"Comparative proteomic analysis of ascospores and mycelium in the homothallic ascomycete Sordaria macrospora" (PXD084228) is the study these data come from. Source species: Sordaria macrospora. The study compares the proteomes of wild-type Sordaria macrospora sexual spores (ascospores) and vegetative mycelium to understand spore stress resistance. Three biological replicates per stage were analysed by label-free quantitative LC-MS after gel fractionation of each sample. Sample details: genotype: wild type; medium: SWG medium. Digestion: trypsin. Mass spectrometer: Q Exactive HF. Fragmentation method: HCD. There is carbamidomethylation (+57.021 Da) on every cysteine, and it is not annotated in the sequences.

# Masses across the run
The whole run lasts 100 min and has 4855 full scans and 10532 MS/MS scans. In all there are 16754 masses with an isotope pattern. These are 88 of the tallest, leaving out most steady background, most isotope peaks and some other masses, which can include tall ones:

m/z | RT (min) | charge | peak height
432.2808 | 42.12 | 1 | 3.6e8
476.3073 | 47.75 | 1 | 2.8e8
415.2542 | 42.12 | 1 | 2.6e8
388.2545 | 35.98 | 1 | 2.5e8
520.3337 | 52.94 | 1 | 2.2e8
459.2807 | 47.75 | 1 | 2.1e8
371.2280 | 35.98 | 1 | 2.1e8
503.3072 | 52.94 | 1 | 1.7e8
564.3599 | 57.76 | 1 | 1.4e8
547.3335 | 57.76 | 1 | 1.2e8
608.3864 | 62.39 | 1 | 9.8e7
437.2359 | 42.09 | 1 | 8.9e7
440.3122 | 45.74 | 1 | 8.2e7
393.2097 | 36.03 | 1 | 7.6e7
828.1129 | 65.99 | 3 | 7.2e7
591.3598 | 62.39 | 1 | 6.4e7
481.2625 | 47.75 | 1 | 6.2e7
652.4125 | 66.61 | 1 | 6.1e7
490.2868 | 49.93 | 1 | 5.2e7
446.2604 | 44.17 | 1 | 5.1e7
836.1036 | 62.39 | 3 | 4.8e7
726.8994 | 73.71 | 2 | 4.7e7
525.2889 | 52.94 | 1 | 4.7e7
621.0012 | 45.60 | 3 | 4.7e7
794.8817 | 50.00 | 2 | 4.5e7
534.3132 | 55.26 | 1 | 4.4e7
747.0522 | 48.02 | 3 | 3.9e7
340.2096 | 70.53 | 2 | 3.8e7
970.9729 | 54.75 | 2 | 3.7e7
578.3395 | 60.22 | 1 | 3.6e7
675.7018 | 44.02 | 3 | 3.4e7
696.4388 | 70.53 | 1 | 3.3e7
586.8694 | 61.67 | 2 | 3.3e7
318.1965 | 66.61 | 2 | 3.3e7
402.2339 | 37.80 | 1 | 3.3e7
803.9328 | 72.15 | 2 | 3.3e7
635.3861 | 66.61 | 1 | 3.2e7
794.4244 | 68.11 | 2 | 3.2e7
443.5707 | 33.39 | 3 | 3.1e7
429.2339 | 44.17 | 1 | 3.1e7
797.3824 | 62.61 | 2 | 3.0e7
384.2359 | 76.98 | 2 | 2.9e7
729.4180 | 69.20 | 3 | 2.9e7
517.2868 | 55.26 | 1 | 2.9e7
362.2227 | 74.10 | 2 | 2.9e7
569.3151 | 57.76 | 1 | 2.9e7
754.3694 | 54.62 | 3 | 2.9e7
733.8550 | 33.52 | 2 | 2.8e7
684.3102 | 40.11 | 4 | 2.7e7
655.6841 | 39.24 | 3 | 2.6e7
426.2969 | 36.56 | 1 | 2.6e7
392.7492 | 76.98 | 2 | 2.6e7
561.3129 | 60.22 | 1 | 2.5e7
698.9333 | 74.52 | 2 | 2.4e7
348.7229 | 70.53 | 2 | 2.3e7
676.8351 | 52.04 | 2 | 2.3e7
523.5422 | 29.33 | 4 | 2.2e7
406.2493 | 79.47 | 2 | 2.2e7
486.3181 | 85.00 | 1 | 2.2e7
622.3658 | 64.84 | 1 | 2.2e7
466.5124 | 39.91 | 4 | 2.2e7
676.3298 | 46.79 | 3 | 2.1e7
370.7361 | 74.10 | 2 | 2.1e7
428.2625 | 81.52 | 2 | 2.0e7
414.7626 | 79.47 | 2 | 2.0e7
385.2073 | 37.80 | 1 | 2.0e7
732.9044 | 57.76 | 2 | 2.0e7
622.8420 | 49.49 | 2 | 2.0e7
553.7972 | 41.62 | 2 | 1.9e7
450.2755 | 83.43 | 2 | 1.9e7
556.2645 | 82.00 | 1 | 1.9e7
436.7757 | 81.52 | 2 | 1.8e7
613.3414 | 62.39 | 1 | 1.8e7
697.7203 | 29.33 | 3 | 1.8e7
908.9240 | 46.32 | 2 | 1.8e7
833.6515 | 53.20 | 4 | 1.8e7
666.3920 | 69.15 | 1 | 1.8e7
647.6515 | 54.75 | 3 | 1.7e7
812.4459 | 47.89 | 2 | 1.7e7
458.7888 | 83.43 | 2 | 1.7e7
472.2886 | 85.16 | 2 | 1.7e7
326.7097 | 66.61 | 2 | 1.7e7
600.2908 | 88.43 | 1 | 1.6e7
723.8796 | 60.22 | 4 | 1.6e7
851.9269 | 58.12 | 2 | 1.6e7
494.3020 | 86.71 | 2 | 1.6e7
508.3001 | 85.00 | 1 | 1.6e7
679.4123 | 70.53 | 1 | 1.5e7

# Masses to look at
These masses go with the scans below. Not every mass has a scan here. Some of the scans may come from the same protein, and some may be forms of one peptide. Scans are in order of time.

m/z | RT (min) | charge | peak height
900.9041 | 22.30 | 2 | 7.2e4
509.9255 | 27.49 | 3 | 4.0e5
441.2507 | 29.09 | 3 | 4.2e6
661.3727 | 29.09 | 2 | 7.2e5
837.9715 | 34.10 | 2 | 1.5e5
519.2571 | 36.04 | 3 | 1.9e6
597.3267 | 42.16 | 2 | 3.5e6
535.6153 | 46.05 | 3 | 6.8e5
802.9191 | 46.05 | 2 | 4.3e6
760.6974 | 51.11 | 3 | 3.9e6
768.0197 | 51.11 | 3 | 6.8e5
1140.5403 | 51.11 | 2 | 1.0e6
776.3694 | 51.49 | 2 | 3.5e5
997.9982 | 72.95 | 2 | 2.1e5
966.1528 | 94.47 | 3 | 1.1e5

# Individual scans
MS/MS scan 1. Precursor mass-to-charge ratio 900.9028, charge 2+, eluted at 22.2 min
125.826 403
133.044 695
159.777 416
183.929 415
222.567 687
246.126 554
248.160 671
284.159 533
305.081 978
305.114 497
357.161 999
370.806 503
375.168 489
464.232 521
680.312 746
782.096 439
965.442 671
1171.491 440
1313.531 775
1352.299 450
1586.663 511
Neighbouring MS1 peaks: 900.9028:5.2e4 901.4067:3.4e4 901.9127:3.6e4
Interpretation: LTCLSNM[Oxidation]DVASESETK [fairly confident, 90%]
From: Aminopeptidase (SMACR_00380, A0A8S8ZP02)
Fragment ions:
- 133.044: immonium C(cam)
- 248.160: y(2)
- 357.161: b(3)-H2O
- 375.168: b(3)
- 464.232: y(4)
- 680.312: y(6)
- 965.442: y(9)
- 1313.531: y(12)
- 1586.663: y(14)

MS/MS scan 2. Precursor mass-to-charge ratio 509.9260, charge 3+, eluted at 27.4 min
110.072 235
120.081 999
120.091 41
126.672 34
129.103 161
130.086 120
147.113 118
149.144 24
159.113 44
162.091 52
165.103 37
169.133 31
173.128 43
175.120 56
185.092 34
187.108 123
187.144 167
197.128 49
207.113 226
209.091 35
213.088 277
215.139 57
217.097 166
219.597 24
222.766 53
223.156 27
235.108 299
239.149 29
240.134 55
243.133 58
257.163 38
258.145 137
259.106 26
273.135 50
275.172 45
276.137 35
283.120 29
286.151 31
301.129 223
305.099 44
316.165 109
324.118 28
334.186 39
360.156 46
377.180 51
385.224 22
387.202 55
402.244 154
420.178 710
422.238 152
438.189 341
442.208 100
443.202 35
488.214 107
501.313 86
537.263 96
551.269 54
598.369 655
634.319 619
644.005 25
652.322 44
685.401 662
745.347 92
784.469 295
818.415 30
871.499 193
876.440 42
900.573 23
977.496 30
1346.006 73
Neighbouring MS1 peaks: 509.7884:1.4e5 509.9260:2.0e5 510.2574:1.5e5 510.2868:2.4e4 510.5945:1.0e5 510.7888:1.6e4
Interpretation: HYHITLEPDFQK [confident, 99%]
From: Aminopeptidase (SMACR_00380, A0A8S8ZP02)
Fragment ions:
- 110.072: immonium H
- 120.081: immonium F
- 129.103: y(1)-H2O
- 130.086: y(1)-NH3
- 147.113: y(1)
- 185.092: internal PD-CO
- 187.144: internal IT-CO
- 197.128: internal IT-H2O
- 213.088: internal PD
- 215.139: internal IT
- 219.597: b(3)++
- 243.133: internal LE
- 257.163: y(2)-H2O
- 258.145: y(2)-NH3
- 273.135: a(2)
- 275.172: y(2)
- 276.137: b(4)++
- 283.120: b(2)-H2O
- 301.129: b(2)
- 360.156: internal PDF
- 420.178: b(3)-H2O
- 422.238: y(3)
- 438.189: b(3)
- 488.214: internal PDFQ
- 537.263: y(4)
- 551.269: b(4)
- 634.319: y(5)
- 652.322: b(5)
- 745.347: y(6)-H2O
- 876.440: y(7)
- 977.496: y(8)
Looks chimeric with: FSVSPVVQR, 2+, precursor 509.79. Ions: y(1) 175.120, b(2) 235.108, y(3) 402.244, y(4) 501.313, y(5) 598.369, y(6) 685.401, y(7) 784.469, y(8) 871.499

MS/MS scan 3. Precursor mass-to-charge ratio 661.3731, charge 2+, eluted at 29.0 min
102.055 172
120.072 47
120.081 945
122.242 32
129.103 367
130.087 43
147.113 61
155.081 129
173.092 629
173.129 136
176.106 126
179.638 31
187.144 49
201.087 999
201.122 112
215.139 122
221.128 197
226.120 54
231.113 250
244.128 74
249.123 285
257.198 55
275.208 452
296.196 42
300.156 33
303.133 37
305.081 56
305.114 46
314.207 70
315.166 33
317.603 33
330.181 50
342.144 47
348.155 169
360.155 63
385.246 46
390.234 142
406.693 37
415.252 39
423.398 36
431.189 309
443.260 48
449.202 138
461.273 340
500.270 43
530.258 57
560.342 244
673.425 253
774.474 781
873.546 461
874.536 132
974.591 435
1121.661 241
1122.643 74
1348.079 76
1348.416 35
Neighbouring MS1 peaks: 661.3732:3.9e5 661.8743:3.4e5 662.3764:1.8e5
Interpretation: AEFTVTLVADKK [confident, 99%]
From: Aminopeptidase (SMACR_00380, A0A8S8ZP02)
Fragment ions:
- 102.055: immonium E
- 120.081: immonium F
- 129.103: y(1)-H2O
- 130.087: y(1)-NH3
- 147.113: y(1)
- 173.092: a(2)
- 173.129: internal TV-CO
- 187.144: internal TL-CO
- 201.087: b(2)
- 201.122: internal TV
- 215.139: internal TL
- 221.128: internal FT-CO
- 231.113: internal FT-H2O
- 244.128: internal DK
- 249.123: internal FT
- 257.198: y(2)-H2O
- 275.208: y(2)
- 296.196: internal VTL-H2O
- 314.207: internal VTL
- 315.166: internal ADK
- 348.155: b(3)
- 385.246: internal TLVA
- 390.234: y(3)
- 431.189: b(4)-H2O
- 443.260: y(4)-H2O
- 449.202: b(4)
- 461.273: y(4)
- 530.258: b(5)-H2O
- 560.342: y(5)
- 673.425: y(6)
- 774.474: y(7)
- 873.546: y(8)
- 974.591: y(9)
- 1121.661: y(10)

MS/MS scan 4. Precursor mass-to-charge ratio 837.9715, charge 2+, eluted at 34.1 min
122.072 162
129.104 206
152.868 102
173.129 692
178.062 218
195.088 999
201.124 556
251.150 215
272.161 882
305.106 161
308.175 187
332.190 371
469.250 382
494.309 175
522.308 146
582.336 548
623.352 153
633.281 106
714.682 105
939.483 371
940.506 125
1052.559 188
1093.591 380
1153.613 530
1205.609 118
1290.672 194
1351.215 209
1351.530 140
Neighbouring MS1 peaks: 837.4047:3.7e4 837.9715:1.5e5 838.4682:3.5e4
Interpretation: SIALHTLEIDIHNAK [fairly confident, 90%]
From: Aminopeptidase (SMACR_00380, A0A8S8ZP02)
Fragment ions:
- 129.104: y(1)-H2O
- 173.129: a(2)
- 201.124: b(2)
- 251.150: internal LH
- 272.161: b(3)
- 332.190: y(3)
- 469.250: y(4)
- 494.309: a(5)
- 522.308: b(5)
- 582.336: y(5)
- 623.352: b(6)
- 939.483: y(8)
- 1052.559: y(9)
- 1093.591: b(10)
- 1153.613: y(10)
- 1290.672: y(11)

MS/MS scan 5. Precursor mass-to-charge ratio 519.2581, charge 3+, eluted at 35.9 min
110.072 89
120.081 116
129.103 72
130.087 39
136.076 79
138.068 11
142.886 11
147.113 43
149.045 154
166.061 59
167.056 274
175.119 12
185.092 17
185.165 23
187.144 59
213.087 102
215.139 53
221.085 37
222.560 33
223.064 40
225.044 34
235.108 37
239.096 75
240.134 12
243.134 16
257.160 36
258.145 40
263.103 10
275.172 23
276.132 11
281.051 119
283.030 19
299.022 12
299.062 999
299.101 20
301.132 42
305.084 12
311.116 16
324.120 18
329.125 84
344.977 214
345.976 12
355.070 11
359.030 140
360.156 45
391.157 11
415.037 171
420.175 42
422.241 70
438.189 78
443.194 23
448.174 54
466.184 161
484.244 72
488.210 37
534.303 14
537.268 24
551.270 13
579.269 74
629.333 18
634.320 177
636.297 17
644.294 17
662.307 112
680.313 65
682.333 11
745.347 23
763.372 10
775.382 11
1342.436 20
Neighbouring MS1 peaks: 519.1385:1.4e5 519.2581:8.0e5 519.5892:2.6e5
Compared with scan 2, the neutral mass is about 28.00 Da heavier. Shared peaks include scan 2's y(1), y(2), y(3), y(4) and y(5). Shifted by that mass: scan 2's b(2) to 329.125, b(3) to 466.184, b(4) to 579.269, b(5) to 680.313.
Interpretation: [Formyl]-HYHITLEPDFQK [fairly confident, 90%]
From: Aminopeptidase (SMACR_00380, A0A8S8ZP02)
Fragment ions:
- 110.072: immonium H
- 120.081: immonium F
- 129.103: y(1)-H2O
- 130.087: y(1)-NH3
- 136.076: immonium Y
- 138.068: a(1)
- 147.113: y(1)
- 166.061: b(1)
- 257.160: y(2)-H2O
- 258.145: y(2)-NH3
- 275.172: y(2)
- 301.132: a(2)
- 311.116: b(2)-H2O
- 329.125: b(2)
- 360.156: internal PDF
- 422.241: y(3)
- 438.189: a(3)
- 448.174: b(3)-H2O
- 466.184: b(3)
- 537.268: y(4)
- 551.270: a(4)
- 579.269: b(4)
- 634.320: y(5)
- 662.307: b(5)-H2O
- 680.313: b(5)
- 745.347: y(6)-H2O

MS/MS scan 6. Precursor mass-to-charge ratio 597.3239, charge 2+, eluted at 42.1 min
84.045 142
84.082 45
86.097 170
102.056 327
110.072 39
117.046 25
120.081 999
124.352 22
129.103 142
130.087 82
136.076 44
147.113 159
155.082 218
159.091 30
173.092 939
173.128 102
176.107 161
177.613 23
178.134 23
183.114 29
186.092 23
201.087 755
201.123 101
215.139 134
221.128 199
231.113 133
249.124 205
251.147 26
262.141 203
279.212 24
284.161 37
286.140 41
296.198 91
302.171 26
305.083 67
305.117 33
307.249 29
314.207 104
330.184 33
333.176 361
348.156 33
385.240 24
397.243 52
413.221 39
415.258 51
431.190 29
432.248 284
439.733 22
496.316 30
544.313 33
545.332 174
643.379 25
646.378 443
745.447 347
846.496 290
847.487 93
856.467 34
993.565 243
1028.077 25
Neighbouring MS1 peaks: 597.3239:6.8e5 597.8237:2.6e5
Against scan 3, this peptide measures about 128.10 Da lighter. Shared peaks include scan 3's b(2), b(3) and y(1). Shifted by that mass: that scan's y(3) to 262.141 (y(2) here), y(4) to 333.176 (y(3) here), y(5) to 432.248 (y(4) here), y(6) to 545.332 (y(5) here), y(7) to 646.378 (y(6) here).
Interpretation: AEFTVTLVADK [confident, 99%]
From: Aminopeptidase (SMACR_00380, A0A8S8ZP02)
Fragment ions:
- 84.045: immonium E-H2O
- 84.082: immonium K-NH3
- 86.097: immonium L/I
- 102.056: immonium E
- 120.081: immonium F
- 129.103: y(1)-H2O
- 130.087: y(1)-NH3
- 147.113: y(1)
- 173.092: a(2)
- 173.128: internal TV-CO
- 183.114: internal TV-H2O
- 201.087: b(2)
- 201.123: internal TV
- 215.139: internal TL
- 221.128: internal FT-CO
- 231.113: internal FT-H2O
- 249.124: internal FT
- 262.141: y(2)
- 284.161: internal TVT-H2O
- 286.140: internal VAD
- 296.198: internal VTL-H2O
- 302.171: internal TVT
- 314.207: internal VTL
- 333.176: y(3)
- 348.156: b(3)
- 415.258: internal TVTL
- 431.190: b(4)-H2O
- 432.248: y(4)
- 545.332: y(5)
- 646.378: y(6)
- 745.447: y(7)
- 846.496: y(8)
- 993.565: y(9)

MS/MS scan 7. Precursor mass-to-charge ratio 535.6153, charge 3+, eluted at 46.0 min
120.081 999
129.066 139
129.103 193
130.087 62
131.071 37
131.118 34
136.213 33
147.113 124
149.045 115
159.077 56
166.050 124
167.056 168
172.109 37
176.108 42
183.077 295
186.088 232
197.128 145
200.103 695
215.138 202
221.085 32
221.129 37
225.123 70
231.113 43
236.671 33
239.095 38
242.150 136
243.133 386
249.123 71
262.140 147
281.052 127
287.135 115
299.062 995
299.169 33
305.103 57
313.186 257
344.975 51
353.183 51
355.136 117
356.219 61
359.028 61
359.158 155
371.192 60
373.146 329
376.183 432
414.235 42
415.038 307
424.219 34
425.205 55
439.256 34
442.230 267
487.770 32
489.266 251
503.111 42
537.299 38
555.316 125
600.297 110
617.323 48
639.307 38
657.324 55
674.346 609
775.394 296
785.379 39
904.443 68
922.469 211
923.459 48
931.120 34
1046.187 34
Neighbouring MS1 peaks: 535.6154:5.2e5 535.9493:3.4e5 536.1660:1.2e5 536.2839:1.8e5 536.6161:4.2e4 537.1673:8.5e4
Interpretation: AQLEIQFTGQLNDK [confident, 99%]
From: Aminopeptidase (SMACR_00380, A0A8S8ZP02)
Fragment ions:
- 120.081: immonium F
- 129.103: y(1)-H2O
- 130.087: y(1)-NH3
- 147.113: y(1)
- 159.077: internal TG
- 172.109: a(2)
- 183.077: b(2)-NH3
- 186.088: internal GQ
- 200.103: b(2)
- 215.138: internal LE-CO
- 221.129: internal FT-CO
- 225.123: internal LE-H2O
- 231.113: internal FT-H2O
- 242.150: internal QL
- 243.133: internal LE
- 249.123: internal FT
- 262.140: y(2)
- 287.135: internal TGQ
- 299.169: internal GQL
- 313.186: b(3)
- 353.183: internal QLE-H2O
- 356.219: internal LEI
- 359.158: y(3)-NH3
- 371.192: internal QLE
- 376.183: y(3)
- 414.235: a(4)
- 424.219: b(4)-H2O
- 425.205: b(4)-NH3
- 442.230: b(4)
- 489.266: y(4)
- 537.299: b(5)-H2O
- 555.316: b(5)
- 600.297: y(5)-NH3
- 617.323: y(5)
- 657.324: y(6)-NH3
- 674.346: y(6)
- 775.394: y(7)
- 922.469: y(8)

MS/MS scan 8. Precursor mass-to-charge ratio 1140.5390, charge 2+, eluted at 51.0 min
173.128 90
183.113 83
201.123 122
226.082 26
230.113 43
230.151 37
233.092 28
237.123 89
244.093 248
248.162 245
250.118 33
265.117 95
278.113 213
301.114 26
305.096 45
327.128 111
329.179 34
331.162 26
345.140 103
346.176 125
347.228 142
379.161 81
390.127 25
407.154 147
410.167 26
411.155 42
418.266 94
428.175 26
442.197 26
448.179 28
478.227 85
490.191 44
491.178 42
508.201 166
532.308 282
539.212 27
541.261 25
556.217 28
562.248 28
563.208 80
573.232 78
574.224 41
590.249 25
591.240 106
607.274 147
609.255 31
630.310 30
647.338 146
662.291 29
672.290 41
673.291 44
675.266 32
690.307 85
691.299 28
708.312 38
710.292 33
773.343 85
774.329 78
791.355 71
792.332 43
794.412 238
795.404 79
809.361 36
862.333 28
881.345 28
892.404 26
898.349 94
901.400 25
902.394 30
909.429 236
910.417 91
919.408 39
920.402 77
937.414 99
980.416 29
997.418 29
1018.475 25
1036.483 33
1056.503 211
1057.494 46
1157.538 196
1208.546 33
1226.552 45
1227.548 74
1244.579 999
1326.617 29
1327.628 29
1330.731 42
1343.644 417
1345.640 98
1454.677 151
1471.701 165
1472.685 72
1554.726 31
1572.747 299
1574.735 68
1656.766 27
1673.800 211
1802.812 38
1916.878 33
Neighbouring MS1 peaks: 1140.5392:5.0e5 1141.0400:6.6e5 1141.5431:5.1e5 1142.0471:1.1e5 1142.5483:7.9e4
Interpretation: VTYNETTQVSTFDFDNAVTK [confident, 99%]
From: Aminopeptidase (SMACR_00380, A0A8S8ZP02)
Fragment ions:
- 173.128: a(2)
- 183.113: b(2)-H2O
- 201.123: b(2)
- 226.082: internal NE-H2O
- 230.113: internal TQ
- 230.151: y(2)-H2O
- 237.123: internal TY-CO
- 244.093: internal NE
- 248.162: y(2)
- 250.118: internal YN-CO
- 265.117: internal TY
- 278.113: internal YN
- 301.114: internal DNA
- 327.128: internal NET-H2O
- 329.179: internal TQV
- 331.162: internal TTQ
- 345.140: internal NET
- 346.176: b(3)-H2O
- 347.228: y(3)
- 379.161: internal TYN
- 407.154: internal YNE
- 410.167: internal FDF
- 418.266: y(4)
- 448.179: internal FDNA
- 478.227: b(4)
- 508.201: internal TYNE
- 532.308: y(5)
- 590.249: b(5)-NH3
- 607.274: b(5)
- 630.310: y(6)-NH3
- 647.338: y(6)
- 690.307: b(6)-H2O
- 691.299: b(6)-NH3
- 708.312: b(6)
- 791.355: b(7)-H2O
- 792.332: b(7)-NH3
- 794.412: y(7)
- 809.361: b(7)
- 892.404: y(8)-NH3
- 909.429: y(8)
- 919.408: b(8)-H2O
- 920.402: b(8)-NH3
- 937.414: b(8)
- 1018.475: b(9)-H2O
- 1036.483: b(9)
- 1056.503: y(9)
- 1157.538: y(10)
- 1226.552: y(11)-H2O
- 1227.548: y(11)-NH3
- 1244.579: y(11)
- 1326.617: y(12)-NH3
- 1327.628: y(12)-NH3 13C
- 1343.644: y(12)
- 1454.677: y(13)-NH3
- 1471.701: y(13)
- 1554.726: y(14)-H2O
- 1572.747: y(14)
- 1656.766: y(15)-NH3
- 1673.800: y(15)
- 1802.812: y(16)
- 1916.878: y(17)

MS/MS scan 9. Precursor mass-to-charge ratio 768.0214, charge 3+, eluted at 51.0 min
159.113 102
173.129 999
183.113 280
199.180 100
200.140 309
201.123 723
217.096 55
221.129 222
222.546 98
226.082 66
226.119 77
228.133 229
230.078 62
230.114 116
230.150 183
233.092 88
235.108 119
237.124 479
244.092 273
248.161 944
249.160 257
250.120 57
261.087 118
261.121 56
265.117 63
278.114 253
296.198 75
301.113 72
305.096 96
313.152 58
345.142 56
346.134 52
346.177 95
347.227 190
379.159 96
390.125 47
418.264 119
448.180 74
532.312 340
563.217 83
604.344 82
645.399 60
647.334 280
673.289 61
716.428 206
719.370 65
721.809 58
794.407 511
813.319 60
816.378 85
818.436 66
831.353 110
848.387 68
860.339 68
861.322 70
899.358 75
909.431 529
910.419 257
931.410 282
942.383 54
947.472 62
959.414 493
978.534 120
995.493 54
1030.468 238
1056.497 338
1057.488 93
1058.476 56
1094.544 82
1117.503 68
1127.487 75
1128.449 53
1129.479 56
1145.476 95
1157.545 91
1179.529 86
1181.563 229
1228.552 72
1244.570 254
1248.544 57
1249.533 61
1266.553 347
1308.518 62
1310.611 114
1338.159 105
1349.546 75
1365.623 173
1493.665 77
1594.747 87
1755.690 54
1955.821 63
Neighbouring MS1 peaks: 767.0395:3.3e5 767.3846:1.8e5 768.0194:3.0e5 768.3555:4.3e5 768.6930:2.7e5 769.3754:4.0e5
Interpretation: no peptide assigned

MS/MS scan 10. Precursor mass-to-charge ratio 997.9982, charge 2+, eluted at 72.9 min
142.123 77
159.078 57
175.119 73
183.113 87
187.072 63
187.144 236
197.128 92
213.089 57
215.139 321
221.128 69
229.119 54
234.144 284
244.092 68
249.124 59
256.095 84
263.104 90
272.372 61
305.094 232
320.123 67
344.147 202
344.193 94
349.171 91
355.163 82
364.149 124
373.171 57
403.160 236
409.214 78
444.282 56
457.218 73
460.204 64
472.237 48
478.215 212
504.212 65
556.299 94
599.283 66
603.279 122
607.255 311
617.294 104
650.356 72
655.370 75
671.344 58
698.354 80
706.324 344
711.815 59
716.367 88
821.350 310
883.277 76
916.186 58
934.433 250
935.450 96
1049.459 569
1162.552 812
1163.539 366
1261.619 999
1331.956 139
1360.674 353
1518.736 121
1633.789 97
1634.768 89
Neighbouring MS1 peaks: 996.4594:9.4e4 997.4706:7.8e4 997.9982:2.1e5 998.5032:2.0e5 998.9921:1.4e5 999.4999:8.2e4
Interpretation: LTFDGTVVIDLDVEEDSK [confident, 99%]
From: Aminopeptidase (SMACR_00380, A0A8S8ZP02)
Fragment ions:
- 159.078: internal GT
- 187.144: a(2)
- 197.128: b(2)-H2O
- 215.139: b(2)
- 221.128: internal TF-CO
- 229.119: internal ID
- 234.144: y(2)
- 249.124: internal TF
- 263.104: internal FD
- 320.123: internal FDG
- 344.147: internal DLD
- 344.193: b(3)-H2O
- 349.171: y(3)
- 364.149: internal TFD
- 373.171: internal DGTV
- 460.204: y(4)-H2O
- 478.215: y(4)
- 607.255: y(5)
- 617.294: b(6)-H2O
- 706.324: y(6)
- 716.367: b(7)-H2O
- 821.350: y(7)
- 934.433: y(8)
- 1049.459: y(9)
- 1162.552: y(10)
- 1261.619: y(11)
- 1360.674: y(12)
- 1518.736: y(14)
- 1633.789: y(15)

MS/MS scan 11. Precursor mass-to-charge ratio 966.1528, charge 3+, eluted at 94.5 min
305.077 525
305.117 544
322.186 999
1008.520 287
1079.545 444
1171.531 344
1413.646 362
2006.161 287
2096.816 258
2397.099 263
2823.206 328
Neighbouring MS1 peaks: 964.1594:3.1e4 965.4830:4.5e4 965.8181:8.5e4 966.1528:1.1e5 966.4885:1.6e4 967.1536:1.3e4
Interpretation: SPLM[Oxidation]STYLVAFVVGELNYIETNDFR at M+2 [tentative, 60%]
From: Aminopeptidase (SMACR_00380, A0A8S8ZP02), if the peptide is right
Fragment ions:
- 322.186: y(2)
- 1008.520: b(9)
- 1079.545: b(10)
- 1171.531: y(9)
- 1413.646: y(11)

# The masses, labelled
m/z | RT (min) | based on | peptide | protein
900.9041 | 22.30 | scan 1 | LTCLSNM[Oxidation]DVASESETK | Aminopeptidase (A0A8S8ZP02)
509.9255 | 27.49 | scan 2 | HYHITLEPDFQK | Aminopeptidase (A0A8S8ZP02)
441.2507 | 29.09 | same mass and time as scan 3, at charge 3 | AEFTVTLVADKK | Aminopeptidase (A0A8S8ZP02)
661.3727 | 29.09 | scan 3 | AEFTVTLVADKK | Aminopeptidase (A0A8S8ZP02)
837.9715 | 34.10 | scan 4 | SIALHTLEIDIHNAK | Aminopeptidase (A0A8S8ZP02)
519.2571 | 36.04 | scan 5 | [Formyl]-HYHITLEPDFQK | Aminopeptidase (A0A8S8ZP02)
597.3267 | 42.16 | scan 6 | AEFTVTLVADK | Aminopeptidase (A0A8S8ZP02)
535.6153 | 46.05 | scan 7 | AQLEIQFTGQLNDK | Aminopeptidase (A0A8S8ZP02)
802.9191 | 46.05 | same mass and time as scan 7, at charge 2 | AQLEIQFTGQLNDK | Aminopeptidase (A0A8S8ZP02)
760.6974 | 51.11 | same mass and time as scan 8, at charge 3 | VTYNETTQVSTFDFDNAVTK | Aminopeptidase (A0A8S8ZP02)
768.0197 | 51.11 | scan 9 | no label | -
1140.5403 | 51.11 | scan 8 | VTYNETTQVSTFDFDNAVTK | Aminopeptidase (A0A8S8ZP02)
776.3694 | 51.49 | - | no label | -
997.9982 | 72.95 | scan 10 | LTFDGTVVIDLDVEEDSK | Aminopeptidase (A0A8S8ZP02)
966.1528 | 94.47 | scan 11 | SPLM[Oxidation]STYLVAFVVGELNYIETNDFR at M+2 (uncertain) | Aminopeptidase (A0A8S8ZP02), if the peptide is right

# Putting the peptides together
- Scans 1, 2, 3, 4, 5, 6, 7, 8 and 10: 8 peptides of Aminopeptidase (SMACR_00380, A0A8S8ZP02). These scans cover residues 124-168, 182-201, 205-218 and 261-288 of its 972 residues. Scan 11 may belong here too.